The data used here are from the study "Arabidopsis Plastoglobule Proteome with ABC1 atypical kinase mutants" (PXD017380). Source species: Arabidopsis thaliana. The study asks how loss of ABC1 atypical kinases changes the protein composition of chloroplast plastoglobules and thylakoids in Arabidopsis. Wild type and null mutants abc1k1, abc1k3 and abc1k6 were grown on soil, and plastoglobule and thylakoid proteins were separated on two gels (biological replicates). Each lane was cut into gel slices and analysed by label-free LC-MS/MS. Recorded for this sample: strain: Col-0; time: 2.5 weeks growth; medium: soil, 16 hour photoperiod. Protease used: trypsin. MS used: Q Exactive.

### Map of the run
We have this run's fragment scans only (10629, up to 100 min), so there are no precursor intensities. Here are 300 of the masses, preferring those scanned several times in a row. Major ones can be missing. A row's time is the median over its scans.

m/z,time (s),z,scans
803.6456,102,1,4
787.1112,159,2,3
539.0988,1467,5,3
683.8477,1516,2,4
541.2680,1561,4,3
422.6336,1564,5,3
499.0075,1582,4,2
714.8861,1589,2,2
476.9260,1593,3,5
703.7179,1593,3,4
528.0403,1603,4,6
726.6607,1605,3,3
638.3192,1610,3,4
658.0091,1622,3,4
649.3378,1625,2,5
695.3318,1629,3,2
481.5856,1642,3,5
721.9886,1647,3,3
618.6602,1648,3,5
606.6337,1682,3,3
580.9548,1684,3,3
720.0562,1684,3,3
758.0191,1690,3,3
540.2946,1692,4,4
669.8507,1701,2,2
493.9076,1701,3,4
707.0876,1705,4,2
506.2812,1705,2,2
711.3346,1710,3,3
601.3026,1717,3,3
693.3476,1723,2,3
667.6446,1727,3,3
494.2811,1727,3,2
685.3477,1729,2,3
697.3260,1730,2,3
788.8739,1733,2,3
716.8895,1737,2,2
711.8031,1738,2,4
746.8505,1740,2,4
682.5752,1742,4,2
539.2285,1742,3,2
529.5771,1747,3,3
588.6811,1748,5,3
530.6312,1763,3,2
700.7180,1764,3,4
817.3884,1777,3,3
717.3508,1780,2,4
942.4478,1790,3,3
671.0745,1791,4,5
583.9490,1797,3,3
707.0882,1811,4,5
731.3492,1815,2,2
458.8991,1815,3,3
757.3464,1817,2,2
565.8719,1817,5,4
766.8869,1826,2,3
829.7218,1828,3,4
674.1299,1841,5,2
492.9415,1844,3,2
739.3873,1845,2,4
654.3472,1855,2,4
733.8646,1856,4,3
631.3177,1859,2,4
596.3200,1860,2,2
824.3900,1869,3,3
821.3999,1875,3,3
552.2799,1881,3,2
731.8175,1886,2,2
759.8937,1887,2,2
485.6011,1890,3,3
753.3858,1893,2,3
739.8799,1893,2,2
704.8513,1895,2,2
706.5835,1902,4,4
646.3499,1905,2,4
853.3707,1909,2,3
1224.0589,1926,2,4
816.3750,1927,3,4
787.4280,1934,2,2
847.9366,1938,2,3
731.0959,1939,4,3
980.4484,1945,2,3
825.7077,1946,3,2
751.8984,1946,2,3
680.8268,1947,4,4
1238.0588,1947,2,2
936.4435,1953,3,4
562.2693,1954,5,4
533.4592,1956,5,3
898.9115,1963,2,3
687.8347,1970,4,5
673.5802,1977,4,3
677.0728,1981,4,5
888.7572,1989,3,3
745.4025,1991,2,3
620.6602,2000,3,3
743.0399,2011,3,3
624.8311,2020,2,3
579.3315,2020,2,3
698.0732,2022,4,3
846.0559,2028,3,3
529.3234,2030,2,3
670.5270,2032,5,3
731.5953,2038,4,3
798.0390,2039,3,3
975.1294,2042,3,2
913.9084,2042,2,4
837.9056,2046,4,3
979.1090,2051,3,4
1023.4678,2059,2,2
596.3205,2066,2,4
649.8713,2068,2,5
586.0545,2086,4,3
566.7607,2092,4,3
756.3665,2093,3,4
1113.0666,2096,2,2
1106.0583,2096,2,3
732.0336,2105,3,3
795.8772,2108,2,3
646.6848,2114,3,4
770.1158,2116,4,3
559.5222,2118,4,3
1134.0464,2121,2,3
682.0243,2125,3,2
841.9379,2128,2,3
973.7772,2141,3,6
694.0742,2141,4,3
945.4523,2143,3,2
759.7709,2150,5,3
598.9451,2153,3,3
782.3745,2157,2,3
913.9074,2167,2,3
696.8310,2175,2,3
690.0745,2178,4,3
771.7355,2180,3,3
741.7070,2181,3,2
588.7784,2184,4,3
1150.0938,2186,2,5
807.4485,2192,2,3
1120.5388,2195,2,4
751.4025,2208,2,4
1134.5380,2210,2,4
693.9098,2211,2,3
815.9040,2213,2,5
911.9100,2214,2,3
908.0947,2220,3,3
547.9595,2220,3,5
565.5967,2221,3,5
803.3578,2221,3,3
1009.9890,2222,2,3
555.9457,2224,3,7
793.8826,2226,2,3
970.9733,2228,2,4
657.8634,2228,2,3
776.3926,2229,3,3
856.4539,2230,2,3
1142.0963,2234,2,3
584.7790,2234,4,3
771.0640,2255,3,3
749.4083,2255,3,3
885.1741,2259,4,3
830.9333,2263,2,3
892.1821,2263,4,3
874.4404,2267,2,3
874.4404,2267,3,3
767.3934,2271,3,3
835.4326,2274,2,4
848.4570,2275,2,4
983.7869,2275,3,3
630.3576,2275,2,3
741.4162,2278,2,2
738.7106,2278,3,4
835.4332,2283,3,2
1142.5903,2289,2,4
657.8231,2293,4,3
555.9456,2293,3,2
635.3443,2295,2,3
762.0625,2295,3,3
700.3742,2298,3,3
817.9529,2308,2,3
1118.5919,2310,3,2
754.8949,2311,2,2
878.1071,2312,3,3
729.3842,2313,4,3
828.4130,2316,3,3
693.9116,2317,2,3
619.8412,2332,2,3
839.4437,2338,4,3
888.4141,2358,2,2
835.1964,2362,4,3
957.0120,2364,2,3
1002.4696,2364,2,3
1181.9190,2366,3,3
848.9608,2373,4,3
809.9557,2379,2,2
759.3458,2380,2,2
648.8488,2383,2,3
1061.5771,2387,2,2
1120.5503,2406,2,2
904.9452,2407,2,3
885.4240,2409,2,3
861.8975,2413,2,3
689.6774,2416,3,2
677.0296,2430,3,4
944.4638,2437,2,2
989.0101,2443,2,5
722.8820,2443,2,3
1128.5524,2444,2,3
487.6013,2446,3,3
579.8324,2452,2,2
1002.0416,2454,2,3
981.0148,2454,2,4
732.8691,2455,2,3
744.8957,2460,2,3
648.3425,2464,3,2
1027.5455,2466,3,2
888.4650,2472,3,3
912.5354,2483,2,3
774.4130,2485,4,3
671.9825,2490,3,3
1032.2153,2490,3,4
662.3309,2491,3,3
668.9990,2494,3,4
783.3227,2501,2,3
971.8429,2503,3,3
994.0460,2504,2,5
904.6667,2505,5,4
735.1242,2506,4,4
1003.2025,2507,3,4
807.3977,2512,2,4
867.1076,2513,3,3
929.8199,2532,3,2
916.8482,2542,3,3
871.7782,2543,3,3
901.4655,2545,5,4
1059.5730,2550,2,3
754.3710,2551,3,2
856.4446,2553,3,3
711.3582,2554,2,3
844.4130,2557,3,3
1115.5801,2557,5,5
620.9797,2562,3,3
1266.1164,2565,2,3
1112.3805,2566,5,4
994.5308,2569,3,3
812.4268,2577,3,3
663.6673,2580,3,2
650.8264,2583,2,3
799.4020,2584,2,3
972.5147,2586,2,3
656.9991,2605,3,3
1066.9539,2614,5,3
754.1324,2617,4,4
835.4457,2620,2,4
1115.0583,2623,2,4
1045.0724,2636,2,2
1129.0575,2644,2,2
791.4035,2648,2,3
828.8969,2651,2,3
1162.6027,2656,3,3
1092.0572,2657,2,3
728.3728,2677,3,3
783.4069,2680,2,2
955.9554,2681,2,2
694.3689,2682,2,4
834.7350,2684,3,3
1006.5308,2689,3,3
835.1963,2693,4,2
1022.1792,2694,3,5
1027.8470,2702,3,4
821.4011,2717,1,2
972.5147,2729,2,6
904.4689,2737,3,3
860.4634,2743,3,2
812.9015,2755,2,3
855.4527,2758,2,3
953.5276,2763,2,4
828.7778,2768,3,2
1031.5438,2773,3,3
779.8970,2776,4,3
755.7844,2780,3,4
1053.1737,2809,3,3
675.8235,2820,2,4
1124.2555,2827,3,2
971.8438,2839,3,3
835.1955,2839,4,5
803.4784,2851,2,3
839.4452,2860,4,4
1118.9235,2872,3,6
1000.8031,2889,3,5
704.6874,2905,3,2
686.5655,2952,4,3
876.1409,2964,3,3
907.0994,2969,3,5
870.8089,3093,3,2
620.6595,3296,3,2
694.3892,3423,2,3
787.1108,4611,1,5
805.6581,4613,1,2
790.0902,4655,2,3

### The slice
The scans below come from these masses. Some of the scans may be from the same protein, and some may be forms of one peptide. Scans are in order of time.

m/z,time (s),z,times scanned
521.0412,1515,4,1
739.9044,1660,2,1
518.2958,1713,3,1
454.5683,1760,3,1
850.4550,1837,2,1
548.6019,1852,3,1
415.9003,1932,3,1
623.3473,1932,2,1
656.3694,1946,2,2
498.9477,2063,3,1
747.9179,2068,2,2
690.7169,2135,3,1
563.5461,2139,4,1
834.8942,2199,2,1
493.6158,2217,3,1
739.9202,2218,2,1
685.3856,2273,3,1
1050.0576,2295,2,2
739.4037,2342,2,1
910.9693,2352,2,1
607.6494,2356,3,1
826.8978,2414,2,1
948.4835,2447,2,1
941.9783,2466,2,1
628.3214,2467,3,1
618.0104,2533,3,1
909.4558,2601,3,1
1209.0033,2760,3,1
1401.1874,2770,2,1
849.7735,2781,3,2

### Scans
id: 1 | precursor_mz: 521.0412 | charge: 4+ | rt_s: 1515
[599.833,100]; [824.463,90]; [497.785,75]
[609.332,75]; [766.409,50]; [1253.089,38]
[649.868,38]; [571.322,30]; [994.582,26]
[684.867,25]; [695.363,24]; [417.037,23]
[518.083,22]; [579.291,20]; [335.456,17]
What each peak is: 497.785 = y9^2, 571.322 = y10^2, 599.833 = y11^2, 609.332 = y5, 695.363 = b7-H2O, 766.409 = b8-H2O, 824.463 = y7, 994.582 = y9
Rank 1: EATSKPVAVGFGISKPEHVK - fairly confident

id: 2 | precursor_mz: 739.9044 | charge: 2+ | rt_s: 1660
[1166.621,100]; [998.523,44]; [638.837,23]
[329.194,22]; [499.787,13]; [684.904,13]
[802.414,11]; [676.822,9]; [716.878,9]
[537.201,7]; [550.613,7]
What each peak is: 329.194 = y3, 638.837 = y13-H2O^2, 802.414 = y8, 998.523 = y10, 1166.621 = y12
Rank 1: IAQPAPVTAVSDGPR - fairly confident

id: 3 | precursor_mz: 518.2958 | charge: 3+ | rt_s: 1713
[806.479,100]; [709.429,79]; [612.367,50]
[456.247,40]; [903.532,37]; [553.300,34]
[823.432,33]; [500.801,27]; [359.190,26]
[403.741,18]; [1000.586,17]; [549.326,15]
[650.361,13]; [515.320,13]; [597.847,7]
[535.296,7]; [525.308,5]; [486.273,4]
What each peak is: 359.190 = b4, 403.741 = y8^2, 456.247 = b5, 486.273 = int PPPPP, 500.801 = y10^2, 515.320 = y5, 525.308 = a6, 535.296 = b6-H2O, 549.326 = y11^2, 553.300 = b6, 597.847 = y12^2, 612.367 = y6, 650.361 = b7, 709.429 = y7, 806.479 = y8, 903.532 = y9, 1000.586 = y10
Rank 1: SSIAPPPPPPPPVTAK - confident

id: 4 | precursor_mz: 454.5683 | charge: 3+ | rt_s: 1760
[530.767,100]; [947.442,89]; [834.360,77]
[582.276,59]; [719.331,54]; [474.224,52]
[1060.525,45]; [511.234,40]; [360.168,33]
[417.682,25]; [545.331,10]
What each peak is: 360.168 = y6^2, 417.682 = y7^2, 474.224 = y8^2, 511.234 = y4, 530.767 = y9^2, 582.276 = y5, 719.331 = y6, 834.360 = y7, 947.442 = y8, 1060.525 = y9
Rank 1: TTVLLDHAGFC[Carbamidomethyl]K - confident

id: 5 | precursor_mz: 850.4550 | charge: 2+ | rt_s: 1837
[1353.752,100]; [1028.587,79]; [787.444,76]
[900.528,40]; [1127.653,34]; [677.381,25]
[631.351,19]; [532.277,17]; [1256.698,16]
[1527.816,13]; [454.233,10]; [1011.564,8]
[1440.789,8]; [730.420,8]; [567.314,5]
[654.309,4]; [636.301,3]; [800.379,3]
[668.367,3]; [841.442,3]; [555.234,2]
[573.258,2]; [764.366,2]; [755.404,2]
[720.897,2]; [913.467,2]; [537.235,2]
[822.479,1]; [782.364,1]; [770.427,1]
What each peak is: 454.233 = int PEVQ, 567.314 = int PEVQI, 573.258 = b6, 631.351 = y7, 654.309 = b7-H2O, 668.367 = y14-H2O^2, 677.381 = y14^2, 720.897 = y15^2, 730.420 = y8, 755.404 = y16-H2O^2, 782.364 = b8-H2O, 787.444 = y9, 800.379 = b8, 841.442 = precursor-H2O^2, 900.528 = y10, 913.467 = b9, 1011.564 = y11-NH3, 1028.587 = y11, 1127.653 = y12, 1256.698 = y13, 1353.752 = y14, 1440.789 = y15, 1527.816 = y16
Rank 1: TASSPEVQIGVVGAGTAR - confident

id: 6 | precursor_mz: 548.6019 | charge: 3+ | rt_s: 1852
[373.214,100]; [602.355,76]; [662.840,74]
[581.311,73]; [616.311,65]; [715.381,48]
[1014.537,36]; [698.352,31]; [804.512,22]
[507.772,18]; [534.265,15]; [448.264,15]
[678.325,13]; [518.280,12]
What each peak is: 373.214 = y3, 507.772 = y8^2, 581.311 = y9^2, 616.311 = y5, 662.840 = y10^2, 698.352 = y11^2, 715.381 = y6, 1014.537 = y8
Rank 1: M[Oxidation]TAYFNK[Carbamidomethyl]VGWPEK - leaning

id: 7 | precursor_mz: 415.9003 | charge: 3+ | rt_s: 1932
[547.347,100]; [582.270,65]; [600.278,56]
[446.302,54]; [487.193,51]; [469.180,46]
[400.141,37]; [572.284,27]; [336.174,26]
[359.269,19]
What each peak is: 359.269 = y3, 446.302 = y4, 469.180 = b4-H2O, 487.193 = b4, 547.347 = y5, 572.284 = a5, 582.270 = b5-H2O, 600.278 = b5
Rank 1: FDHSLVTSVLK - confident

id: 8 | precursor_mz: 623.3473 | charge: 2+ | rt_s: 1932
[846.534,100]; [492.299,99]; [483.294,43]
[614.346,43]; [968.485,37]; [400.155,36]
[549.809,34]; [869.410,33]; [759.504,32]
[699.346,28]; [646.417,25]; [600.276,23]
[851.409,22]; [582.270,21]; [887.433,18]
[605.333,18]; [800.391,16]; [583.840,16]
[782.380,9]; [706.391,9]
What each peak is: 400.155 = b3, 483.294 = y9-H2O^2, 492.299 = y9^2, 549.809 = y10^2, 582.270 = b5-H2O, 600.276 = b5, 614.346 = precursor-H2O^2, 646.417 = y6, 699.346 = b6, 759.504 = y7, 782.380 = b7-H2O, 800.391 = b7, 846.534 = y8, 869.410 = b8-H2O, 887.433 = b8, 968.485 = b9-H2O
Rank 1: FDHSLVTSVLK - confident

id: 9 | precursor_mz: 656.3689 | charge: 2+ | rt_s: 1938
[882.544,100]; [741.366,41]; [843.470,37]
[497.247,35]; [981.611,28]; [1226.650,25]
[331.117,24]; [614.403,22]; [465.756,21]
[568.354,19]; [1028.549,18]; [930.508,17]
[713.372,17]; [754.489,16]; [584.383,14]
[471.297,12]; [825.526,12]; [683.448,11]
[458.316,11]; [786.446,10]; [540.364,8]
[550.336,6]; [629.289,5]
What each peak is: 471.297 = y5, 584.383 = y6, 629.289 = b8, 683.448 = y7, 754.489 = y8, 825.526 = y9, 882.544 = y10, 981.611 = y11
Rank 1: DGSAVGAAVLGVPAK - confident

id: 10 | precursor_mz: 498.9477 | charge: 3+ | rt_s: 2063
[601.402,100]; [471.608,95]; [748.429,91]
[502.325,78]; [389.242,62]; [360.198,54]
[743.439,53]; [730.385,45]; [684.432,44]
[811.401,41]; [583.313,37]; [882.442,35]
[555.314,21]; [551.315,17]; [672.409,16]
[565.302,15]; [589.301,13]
What each peak is: 360.198 = int M[Oxidation]VL, 389.242 = y3, 502.325 = y4, 583.313 = b5-NH3, 601.402 = y5, 684.432 = y6-CH4SO, 730.385 = b6-NH3, 748.429 = y6
Rank 1: QKTELFM[Oxidation]VLIEK - fairly confident

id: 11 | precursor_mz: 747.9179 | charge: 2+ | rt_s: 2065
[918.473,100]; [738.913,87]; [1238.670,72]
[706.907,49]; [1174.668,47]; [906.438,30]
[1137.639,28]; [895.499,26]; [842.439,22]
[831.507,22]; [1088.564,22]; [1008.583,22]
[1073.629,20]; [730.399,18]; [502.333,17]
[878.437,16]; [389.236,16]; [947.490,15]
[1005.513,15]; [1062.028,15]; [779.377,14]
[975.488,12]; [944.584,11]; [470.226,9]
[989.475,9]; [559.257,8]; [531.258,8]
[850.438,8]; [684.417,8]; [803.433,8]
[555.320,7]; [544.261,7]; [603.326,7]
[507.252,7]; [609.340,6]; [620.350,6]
What each peak is: 389.236 = y3, 470.226 = b4-NH3, 502.333 = y4, 738.913 = precursor-H2O^2, 895.499 = y7, 944.584 = y8-CH4SO, 975.488 = b8-H2O, 1008.583 = y8, 1073.629 = y9-CH4SO, 1088.564 = b9-H2O, 1137.639 = y9, 1174.668 = y10-CH4SO, 1238.670 = y10
Rank 1: QKTELFM[Oxidation]VLIEK - confident

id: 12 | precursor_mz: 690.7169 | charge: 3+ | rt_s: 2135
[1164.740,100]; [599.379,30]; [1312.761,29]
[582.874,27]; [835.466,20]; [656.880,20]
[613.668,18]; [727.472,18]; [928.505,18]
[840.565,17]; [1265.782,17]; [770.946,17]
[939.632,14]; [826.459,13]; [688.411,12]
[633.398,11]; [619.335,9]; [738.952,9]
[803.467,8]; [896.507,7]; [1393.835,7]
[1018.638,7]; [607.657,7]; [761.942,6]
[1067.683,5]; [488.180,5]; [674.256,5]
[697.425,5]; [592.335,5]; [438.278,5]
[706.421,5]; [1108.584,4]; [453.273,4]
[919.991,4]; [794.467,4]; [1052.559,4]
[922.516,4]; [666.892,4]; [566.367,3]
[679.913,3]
What each peak is: 453.273 = int PELL, 566.367 = int PQVIK, 582.874 = y10^2, 599.379 = y5, 633.398 = y11^2, 697.425 = y12^2, 727.472 = y6, 761.942 = y13-H2O^2, 770.946 = y13^2, 803.467 = y14-CH4SO^2, 826.459 = y14-H2O^2, 835.466 = y14^2, 840.565 = y7, 896.507 = y15-CH4SO^2, 919.991 = y15-NH3^2, 928.505 = y15^2, 939.632 = y8, 1067.683 = y9, 1164.740 = y10, 1265.782 = y11, 1393.835 = y12
Rank 1: TLWEM[Oxidation]QTPQVIKPELLK - confident

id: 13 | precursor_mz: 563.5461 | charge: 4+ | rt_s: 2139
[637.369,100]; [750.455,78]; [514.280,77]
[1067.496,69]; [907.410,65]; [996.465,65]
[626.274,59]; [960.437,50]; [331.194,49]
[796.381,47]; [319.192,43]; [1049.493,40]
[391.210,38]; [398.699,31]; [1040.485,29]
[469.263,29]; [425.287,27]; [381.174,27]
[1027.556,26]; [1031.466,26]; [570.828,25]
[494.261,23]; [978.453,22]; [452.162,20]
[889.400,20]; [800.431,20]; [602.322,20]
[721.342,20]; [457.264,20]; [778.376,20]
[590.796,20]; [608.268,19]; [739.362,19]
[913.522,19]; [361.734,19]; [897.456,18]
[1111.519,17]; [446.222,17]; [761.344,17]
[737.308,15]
What each peak is: 319.192 = b6^2, 331.194 = y3, 457.264 = b8^2, 494.261 = int PDPAI, 514.280 = b9^2, 570.828 = b10^2, 608.268 = y6-H2O, 626.274 = y6, 637.369 = b6, 721.342 = y7-H2O, 739.362 = y7, 750.455 = b7, 913.522 = b8, 1027.556 = b9, 1040.485 = y10, 1111.519 = y11
Rank 1: KKPDPAIYNLAAETLGVDPSK plus an aluminium ion in place of three protons (+23.958 Da), site not determined - tentative

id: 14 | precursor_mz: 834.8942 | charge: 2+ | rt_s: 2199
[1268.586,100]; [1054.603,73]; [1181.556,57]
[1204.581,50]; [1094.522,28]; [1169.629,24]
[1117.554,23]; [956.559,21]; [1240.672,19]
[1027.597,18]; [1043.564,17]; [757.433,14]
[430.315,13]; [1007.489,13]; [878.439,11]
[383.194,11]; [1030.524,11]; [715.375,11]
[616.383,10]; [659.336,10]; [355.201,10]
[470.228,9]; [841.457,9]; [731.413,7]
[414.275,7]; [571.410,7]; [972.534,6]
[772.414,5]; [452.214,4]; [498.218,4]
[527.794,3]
What each peak is: 383.194 = b4-H2O, 470.228 = b5-H2O, 616.383 = y5, 731.413 = y6, 878.439 = y7, 1007.489 = y8, 1030.524 = y9-CH4SO, 1094.522 = y9, 1117.554 = y10-CH4SO, 1181.556 = y10, 1204.581 = y11-CH4SO, 1268.586 = y11
Rank 1: EASLSSSEM[Oxidation]DWILGK - confident

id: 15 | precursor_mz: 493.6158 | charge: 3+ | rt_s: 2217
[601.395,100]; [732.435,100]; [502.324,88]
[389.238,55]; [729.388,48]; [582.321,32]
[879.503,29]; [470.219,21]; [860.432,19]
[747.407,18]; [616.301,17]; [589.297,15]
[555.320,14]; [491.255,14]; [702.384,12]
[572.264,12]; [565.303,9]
Compared with scan 11, this peptide measures about 16.00 Da lighter. Recurring here: scan 11's y3 and y4. Shifted by that mass: that scan's y7 to 879.503.
What each peak is: 389.238 = y3, 502.324 = y4, 582.321 = b5-H2O, 601.395 = y5, 729.388 = b6-H2O, 732.435 = y6, 747.407 = b6, 860.432 = b7-H2O, 879.503 = y7
Rank 1: QKTELFMVLIEK - fairly confident

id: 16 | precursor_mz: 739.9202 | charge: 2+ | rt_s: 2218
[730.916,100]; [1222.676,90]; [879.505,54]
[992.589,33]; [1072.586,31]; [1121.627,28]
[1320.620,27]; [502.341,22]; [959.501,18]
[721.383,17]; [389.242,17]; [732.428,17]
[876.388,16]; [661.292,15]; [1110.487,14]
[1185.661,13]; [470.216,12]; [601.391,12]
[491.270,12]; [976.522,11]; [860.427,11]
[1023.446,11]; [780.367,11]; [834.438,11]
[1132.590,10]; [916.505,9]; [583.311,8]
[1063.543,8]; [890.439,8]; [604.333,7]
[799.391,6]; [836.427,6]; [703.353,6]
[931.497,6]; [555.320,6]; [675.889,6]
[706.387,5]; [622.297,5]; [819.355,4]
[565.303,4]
The same neutral mass as scan 15, in a different charge state and at about the same time. Recurring here: scan 15's y3, y5, y6 and y7.
What each peak is: 389.242 = y3, 470.216 = b4-NH3, 491.270 = int LFMV, 583.311 = b5-NH3, 601.391 = y5, 675.889 = y11^2, 730.916 = precursor-H2O^2, 732.428 = y6, 860.427 = b7-H2O, 879.505 = y7, 959.501 = b8-H2O, 992.589 = y8, 1072.586 = b9-H2O, 1121.627 = y9, 1185.661 = b10-H2O, 1222.676 = y10
Rank 1: QKTELFMVLIEK - confident

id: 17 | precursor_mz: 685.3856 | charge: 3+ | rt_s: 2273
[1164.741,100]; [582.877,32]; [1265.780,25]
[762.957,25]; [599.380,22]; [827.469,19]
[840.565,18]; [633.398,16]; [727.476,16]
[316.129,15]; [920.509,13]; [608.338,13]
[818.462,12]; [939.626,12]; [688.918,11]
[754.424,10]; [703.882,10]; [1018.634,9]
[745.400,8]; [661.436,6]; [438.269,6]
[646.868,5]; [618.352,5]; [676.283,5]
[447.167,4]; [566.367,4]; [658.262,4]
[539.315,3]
Against scan 12, the neutral mass is about 15.99 Da lighter. The peaks in common include that scan's y5, y6, y7, y8, y10, y10^2, y11 and y11^2. Shifted by that mass, divided by the ion's charge: that scan's y13^2 to 762.957, y14^2 to 827.469, y15^2 to 920.509.
What each peak is: 316.129 = int WE, 566.367 = int PQVIK, 582.877 = y10^2, 599.380 = y5, 633.398 = y11^2, 688.918 = y12-NH3^2, 727.476 = y6, 762.957 = y13^2, 818.462 = y14-H2O^2, 827.469 = y14^2, 840.565 = y7, 920.509 = y15^2, 939.626 = y8, 1164.741 = y10, 1265.780 = y11
Rank 1: TLWEMQTPQVIKPELLK - confident

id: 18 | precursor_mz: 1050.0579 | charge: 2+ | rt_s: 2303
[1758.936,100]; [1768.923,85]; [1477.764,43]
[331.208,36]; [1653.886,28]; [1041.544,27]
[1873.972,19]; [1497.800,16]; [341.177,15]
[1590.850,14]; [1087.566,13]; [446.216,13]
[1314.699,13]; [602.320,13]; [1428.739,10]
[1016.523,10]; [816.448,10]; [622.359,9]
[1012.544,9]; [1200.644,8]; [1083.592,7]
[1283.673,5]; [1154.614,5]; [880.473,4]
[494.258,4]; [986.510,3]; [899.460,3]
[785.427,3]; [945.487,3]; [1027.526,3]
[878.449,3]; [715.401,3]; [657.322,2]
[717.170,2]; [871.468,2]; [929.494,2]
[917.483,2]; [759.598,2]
What each peak is: 341.177 = b3, 446.216 = y4, 602.320 = y6, 622.359 = b6, 657.322 = int PDPAIY, 715.401 = y7, 785.427 = b7, 816.448 = y8, 871.468 = y17-NH3^2, 899.460 = b8, 945.487 = y9, 1012.544 = b9, 1016.523 = y10, 1041.544 = precursor-NH3^2, 1083.592 = b10, 1087.566 = y11, 1154.614 = b11, 1200.644 = y12, 1283.673 = b12, 1314.699 = y13, 1477.764 = y14, 1497.800 = b14, 1590.850 = y15, 1653.886 = b16, 1758.936 = y17, 1768.923 = b17, 1873.972 = y18
Rank 1: KPDPAIYNLAAETLGVDPSK - confident

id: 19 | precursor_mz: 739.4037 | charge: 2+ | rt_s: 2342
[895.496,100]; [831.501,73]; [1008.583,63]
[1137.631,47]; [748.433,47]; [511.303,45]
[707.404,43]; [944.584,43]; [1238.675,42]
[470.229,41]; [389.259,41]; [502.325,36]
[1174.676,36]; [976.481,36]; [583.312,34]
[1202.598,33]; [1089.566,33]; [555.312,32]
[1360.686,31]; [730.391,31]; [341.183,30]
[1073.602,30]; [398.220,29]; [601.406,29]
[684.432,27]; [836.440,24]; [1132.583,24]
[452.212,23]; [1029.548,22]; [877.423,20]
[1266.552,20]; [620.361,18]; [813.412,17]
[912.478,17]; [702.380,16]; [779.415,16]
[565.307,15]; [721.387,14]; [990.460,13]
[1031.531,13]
Relative to scan 11, this peptide measures about 17.03 Da lighter. Shared peaks include scan 11's y4, y7, y8, y9 and y10.
What each peak is: 341.183 = b3, 452.212 = b4-H2O, 470.229 = b4, 502.325 = y4, 555.312 = a5, 565.307 = b5-H2O, 583.312 = b5, 684.432 = y6-CH4SO, 707.404 = precursor-CH4SO^2, 730.391 = b6, 748.433 = y6, 813.412 = b7-CH4SO, 831.501 = y7-CH4SO, 877.423 = b7, 895.496 = y7, 944.584 = y8-CH4SO, 976.481 = b8, 1008.583 = y8, 1089.566 = b9, 1137.631 = y9, 1174.676 = y10-CH4SO, 1238.675 = y10
Rank 1: [Gln->pyro-Glu]-QKTELFM[Oxidation]VLIEK - confident

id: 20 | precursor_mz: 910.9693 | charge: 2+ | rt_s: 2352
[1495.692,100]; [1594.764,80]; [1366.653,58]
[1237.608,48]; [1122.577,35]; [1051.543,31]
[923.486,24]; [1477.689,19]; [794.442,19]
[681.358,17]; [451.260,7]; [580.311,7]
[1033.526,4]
What each peak is: 580.311 = y4, 681.358 = y5, 794.442 = y6, 923.486 = y7, 1033.526 = y8-H2O, 1051.543 = y8, 1122.577 = y9, 1237.608 = y10, 1366.653 = y11, 1477.689 = y12-H2O, 1495.692 = y12, 1594.764 = y13
Rank 1: ILVEEDAQELTELYR - confident

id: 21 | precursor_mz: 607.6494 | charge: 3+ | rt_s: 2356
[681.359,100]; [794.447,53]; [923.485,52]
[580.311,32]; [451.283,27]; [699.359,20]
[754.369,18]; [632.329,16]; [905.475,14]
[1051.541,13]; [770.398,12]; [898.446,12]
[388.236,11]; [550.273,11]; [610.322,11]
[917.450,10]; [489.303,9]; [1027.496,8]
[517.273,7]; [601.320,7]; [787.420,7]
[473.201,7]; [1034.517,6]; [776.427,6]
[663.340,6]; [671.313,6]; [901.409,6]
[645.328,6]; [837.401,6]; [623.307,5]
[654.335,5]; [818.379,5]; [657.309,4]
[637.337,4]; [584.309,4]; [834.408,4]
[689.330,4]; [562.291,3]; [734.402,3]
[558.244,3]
The same neutral mass as scan 20, in a different charge state and at about the same time. The peaks in common include scan 20's y4, y5, y6, y7 and y8.
What each peak is: 517.273 = y8-H2O^2, 562.291 = y4-H2O, 580.311 = y4, 663.340 = y5-H2O, 681.359 = y5, 699.359 = b6, 770.398 = b7, 776.427 = y6-H2O, 794.447 = y6, 898.446 = b8, 905.475 = y7-H2O, 923.485 = y7, 1027.496 = b9, 1034.517 = y8-NH3, 1051.541 = y8
Rank 1: ILVEEDAQELTELYR - fairly confident

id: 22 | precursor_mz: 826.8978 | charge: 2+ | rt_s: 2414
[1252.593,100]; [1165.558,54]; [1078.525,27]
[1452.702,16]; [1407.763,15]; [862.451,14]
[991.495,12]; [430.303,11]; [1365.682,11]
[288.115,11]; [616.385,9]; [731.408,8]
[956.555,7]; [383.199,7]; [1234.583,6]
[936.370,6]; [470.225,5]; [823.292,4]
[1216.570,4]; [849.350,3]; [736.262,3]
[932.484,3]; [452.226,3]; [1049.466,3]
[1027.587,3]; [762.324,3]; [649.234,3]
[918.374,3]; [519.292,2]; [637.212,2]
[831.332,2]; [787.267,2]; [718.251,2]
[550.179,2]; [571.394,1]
Against scan 14, the neutral mass is about 15.99 Da lighter. The peaks in common include that scan's y5 and y6. Moved by the same mass: that scan's y7 to 862.451, y8 to 991.495, y9 to 1078.525, y10 to 1165.558, y11 to 1252.593.
What each peak is: 383.199 = b4-H2O, 430.303 = y4, 470.225 = b5-H2O, 616.385 = y5, 731.408 = y6, 862.451 = y7, 991.495 = y8, 1078.525 = y9, 1165.558 = y10, 1234.583 = y11-H2O, 1252.593 = y11, 1365.682 = y12, 1452.702 = y13
Rank 1: EASLSSSEMDWILGK - confident

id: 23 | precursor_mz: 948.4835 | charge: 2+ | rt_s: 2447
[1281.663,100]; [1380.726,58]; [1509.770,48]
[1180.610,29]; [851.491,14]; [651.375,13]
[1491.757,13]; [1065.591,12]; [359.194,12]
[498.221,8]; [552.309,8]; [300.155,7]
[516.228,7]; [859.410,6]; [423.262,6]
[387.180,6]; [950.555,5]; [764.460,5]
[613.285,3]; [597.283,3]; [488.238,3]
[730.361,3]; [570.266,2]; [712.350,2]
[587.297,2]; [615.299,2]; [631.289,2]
What each peak is: 300.155 = int EGL, 423.262 = y3, 488.238 = a5, 498.221 = b5-H2O, 516.228 = b5, 552.309 = y4, 597.283 = b6-H2O, 615.299 = b6, 651.375 = y5, 764.460 = y6, 851.491 = y7, 950.555 = y8, 1065.591 = y9, 1180.610 = y10, 1281.663 = y11, 1380.726 = y12, 1491.757 = y13-H2O, 1509.770 = y13
Rank 1: SEGLEVTDDVSIVEYLK - confident

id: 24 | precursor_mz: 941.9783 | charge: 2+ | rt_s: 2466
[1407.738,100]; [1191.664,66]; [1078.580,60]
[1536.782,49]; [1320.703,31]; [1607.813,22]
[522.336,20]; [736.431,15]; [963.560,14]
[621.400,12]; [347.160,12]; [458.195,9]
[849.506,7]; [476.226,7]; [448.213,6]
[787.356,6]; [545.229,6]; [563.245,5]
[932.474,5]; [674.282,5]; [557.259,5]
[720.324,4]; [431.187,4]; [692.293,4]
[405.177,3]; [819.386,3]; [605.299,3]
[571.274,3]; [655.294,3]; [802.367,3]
What each peak is: 458.195 = b5-H2O, 522.336 = y4, 545.229 = b6-H2O, 563.245 = b6, 621.400 = y5, 674.282 = b7-H2O, 692.293 = b7, 736.431 = y6, 787.356 = b8-H2O, 849.506 = y7, 963.560 = y8, 1078.580 = y9, 1191.664 = y10, 1320.703 = y11, 1407.738 = y12, 1536.782 = y13, 1607.813 = y14
Rank 1: GAFAESEIDNLDVYVLK - confident

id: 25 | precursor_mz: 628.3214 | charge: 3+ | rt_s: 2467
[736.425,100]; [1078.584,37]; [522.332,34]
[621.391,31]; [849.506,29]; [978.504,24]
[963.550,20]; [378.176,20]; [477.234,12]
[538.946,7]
The same neutral mass as scan 24, at another charge and at about the same time. Shared peaks include that scan's y4, y5, y6, y7, y8 and y9.
What each peak is: 477.234 = int DVYV, 522.332 = y4, 621.391 = y5, 736.425 = y6, 849.506 = y7, 963.550 = y8, 1078.584 = y9
Rank 1: GAFAESEIDNLDVYVLK - fairly confident

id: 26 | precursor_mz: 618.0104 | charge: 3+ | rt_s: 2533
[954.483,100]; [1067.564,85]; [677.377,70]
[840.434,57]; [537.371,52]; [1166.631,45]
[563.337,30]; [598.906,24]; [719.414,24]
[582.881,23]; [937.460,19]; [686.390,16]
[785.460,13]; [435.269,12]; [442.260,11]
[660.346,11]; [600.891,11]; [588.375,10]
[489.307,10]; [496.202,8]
What each peak is: 435.269 = y3, 442.260 = b5, 563.337 = y5, 660.346 = y6-NH3, 677.377 = y6, 686.390 = b7, 785.460 = b8, 840.434 = y7, 937.460 = y8-NH3, 954.483 = y8, 1067.564 = y9, 1166.631 = y10
Rank 1: TVAVAPFVLNYNGALFR - confident

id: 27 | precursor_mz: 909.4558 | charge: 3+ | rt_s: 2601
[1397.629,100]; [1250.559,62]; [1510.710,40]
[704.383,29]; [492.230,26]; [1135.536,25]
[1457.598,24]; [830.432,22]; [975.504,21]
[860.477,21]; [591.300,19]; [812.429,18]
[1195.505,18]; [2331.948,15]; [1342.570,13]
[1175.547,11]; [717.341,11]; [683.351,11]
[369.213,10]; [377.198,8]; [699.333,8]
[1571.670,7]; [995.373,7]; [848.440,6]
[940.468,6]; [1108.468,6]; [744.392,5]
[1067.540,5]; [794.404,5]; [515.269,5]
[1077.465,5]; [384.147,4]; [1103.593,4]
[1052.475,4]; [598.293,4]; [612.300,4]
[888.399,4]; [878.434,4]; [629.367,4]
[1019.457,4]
What each peak is: 369.213 = int LPSA, 377.198 = y3, 492.230 = y4, 591.300 = y5, 629.367 = int PSALLF, 704.383 = y6, 717.341 = b8-H2O, 830.432 = b9-H2O, 848.440 = b9, 860.477 = y8, 975.504 = y9, 1135.536 = y10, 1250.559 = y11, 1397.629 = y12, 1510.710 = y13
Rank 1: SASSSLTTLPSALLFDC[Carbamidomethyl]DGVLVDTEK - fairly confident

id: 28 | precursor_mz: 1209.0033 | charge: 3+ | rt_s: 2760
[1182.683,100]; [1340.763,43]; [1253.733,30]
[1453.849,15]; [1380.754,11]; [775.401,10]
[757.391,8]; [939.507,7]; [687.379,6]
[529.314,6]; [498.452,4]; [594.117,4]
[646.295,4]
What each peak is: 529.314 = y5, 687.379 = y7, 775.401 = b7-H2O, 1182.683 = y12, 1253.733 = y13, 1340.763 = y14, 1453.849 = y15
Rank 1: LNTYTTVPVQSVDTVLLQQALSAPVLSVASPSAVR - tentative

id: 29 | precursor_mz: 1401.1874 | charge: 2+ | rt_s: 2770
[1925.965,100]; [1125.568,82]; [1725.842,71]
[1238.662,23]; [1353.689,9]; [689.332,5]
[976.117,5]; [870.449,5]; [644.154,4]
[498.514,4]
What each peak is: 870.449 = y7, 1125.568 = y10, 1238.662 = y11, 1353.689 = y12, 1725.842 = y16, 1925.965 = y18
Rank 1: AAFDSVDGISIGSLDDIPGTSVTNFFR - tentative

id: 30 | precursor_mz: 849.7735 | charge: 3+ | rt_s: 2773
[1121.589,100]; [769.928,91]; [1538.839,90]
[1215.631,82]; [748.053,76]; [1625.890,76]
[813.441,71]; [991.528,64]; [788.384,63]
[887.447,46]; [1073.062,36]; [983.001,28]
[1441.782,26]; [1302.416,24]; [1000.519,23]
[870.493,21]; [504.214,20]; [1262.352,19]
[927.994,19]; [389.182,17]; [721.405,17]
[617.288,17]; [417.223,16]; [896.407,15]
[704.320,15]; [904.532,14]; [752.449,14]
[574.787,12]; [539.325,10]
What each peak is: 389.182 = int PYQ, 417.223 = y4, 504.214 = int PYQD, 721.405 = y13^2, 769.928 = y14^2, 788.384 = y7, 813.441 = y15^2, 887.447 = y8, 983.001 = y18-NH3^2, 991.528 = y18^2, 1000.519 = y9, 1073.062 = y19^2, 1121.589 = y20^2, 1215.631 = y11, 1441.782 = y13, 1538.839 = y14, 1625.890 = y15
Rank 1: TGFPYQDLSPLLSQLVSHFGANR - confident

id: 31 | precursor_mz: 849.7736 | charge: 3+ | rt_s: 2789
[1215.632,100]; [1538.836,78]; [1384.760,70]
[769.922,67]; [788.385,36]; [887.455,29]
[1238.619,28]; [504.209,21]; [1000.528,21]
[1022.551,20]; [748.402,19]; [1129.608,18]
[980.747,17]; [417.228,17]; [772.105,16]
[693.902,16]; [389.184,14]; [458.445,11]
The same precursor as scan 30 and at about the same time. The peaks in common include that scan's y4, y7, y8, y9, y11, y14 and y14^2.
What each peak is: 389.184 = int PYQ, 417.228 = y4, 504.209 = int PYQD, 769.922 = y14^2, 788.385 = y7, 887.455 = y8, 1000.528 = y9, 1215.632 = y11, 1538.836 = y14
Rank 1: TGFPYQDLSPLLSQLVSHFGANR - fairly confident

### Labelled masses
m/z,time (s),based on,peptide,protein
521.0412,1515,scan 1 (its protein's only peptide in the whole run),EATSKPVAVGFGISKPEHVK,TRPA1 (rests on one peptide)
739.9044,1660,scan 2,IAQPAPVTAVSDGPR,LTA2
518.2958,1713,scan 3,SSIAPPPPPPPPVTAK,LTA2
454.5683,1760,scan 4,TTVLLDHAGFC[Carbamidomethyl]K,Catalytic/ hydrolase (Q682E0)
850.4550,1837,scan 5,TASSPEVQIGVVGAGTAR,UROS
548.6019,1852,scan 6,M[Oxidation]TAYFNK[Carbamidomethyl]VGWPEK (uncertain),"CBBY, if the peptide is right"
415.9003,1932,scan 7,FDHSLVTSVLK,Catalytic/ hydrolase (Q682E0)
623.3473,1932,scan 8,FDHSLVTSVLK,Catalytic/ hydrolase (Q682E0)
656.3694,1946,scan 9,DGSAVGAAVLGVPAK,ISPD
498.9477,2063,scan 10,QKTELFM[Oxidation]VLIEK,CBBY
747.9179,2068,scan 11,QKTELFM[Oxidation]VLIEK,CBBY
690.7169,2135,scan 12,TLWEM[Oxidation]QTPQVIKPELLK,ISPD
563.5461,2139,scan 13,"KKPDPAIYNLAAETLGVDPSK and an aluminium ion in place of three protons (+23.958 Da), position not fixed by the fragments (only a guess)","CBBY, if the peptide is right"
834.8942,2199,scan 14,EASLSSSEM[Oxidation]DWILGK,Catalytic/ hydrolase (Q682E0)
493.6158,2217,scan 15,QKTELFMVLIEK,CBBY
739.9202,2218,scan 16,QKTELFMVLIEK,CBBY
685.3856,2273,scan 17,TLWEMQTPQVIKPELLK,ISPD
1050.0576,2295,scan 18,KPDPAIYNLAAETLGVDPSK,CBBY
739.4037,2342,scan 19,[Gln->pyro-Glu]-QKTELFM[Oxidation]VLIEK,CBBY
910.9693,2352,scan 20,ILVEEDAQELTELYR,PAB
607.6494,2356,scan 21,ILVEEDAQELTELYR,PAB
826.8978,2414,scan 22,EASLSSSEMDWILGK,Catalytic/ hydrolase (Q682E0)
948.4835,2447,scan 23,SEGLEVTDDVSIVEYLK,ISPD
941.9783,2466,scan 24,GAFAESEIDNLDVYVLK,PAB
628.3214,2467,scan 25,GAFAESEIDNLDVYVLK,PAB
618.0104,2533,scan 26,TVAVAPFVLNYNGALFR,LPA3
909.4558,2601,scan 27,SASSSLTTLPSALLFDC[Carbamidomethyl]DGVLVDTEK,CBBY
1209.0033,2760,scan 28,LNTYTTVPVQSVDTVLLQQALSAPVLSVASPSAVR (uncertain),"UROS, if the peptide is right"
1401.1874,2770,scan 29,AAFDSVDGISIGSLDDIPGTSVTNFFR (uncertain),"LPA3, if the peptide is right"
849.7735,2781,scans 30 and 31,TGFPYQDLSPLLSQLVSHFGANR,Catalytic/ hydrolase (Q682E0)

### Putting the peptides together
- Scans 2 and 3: 2 peptides of Dihydrolipoyllysine-residue acetyltransferase component 4 of pyruvate dehydrogenase complex, chloroplastic (LTA2, Q9SQI8). These scans cover residues 170-184 and 231-246 of its 480 residues.
- Scans 4, 7, 8, 14, 22, 30 and 31: 4 peptides of Catalytic/ hydrolase (At2g35440, Q682E0). These scans cover residues 118-128, 221-232, 268-290 and 319-333 of its 346 residues.
- Scans 9, 12, 17 and 23: 3 peptides of 2-C-methyl-D-erythritol 4-phosphate cytidylyltransferase, chloroplastic (ISPD, P69834). These scans cover residues 196-210, 230-246 and 254-270 of its 302 residues.
- Scans 10, 11, 15, 16, 18, 19 and 27: 3 peptides of CBBY-like protein (CBBY, Q94K71). These scans cover residues 67-92, 160-171 and 233-252 of its 319 residues. Scans 6 and 13 may belong here too.
- Scans 20, 21, 24 and 25: 2 peptides of Protein IN CHLOROPLAST ATPASE BIOGENESIS, chloroplastic (PAB, Q94JY0). These scans cover residues 123-137 and 150-166 of its 330 residues.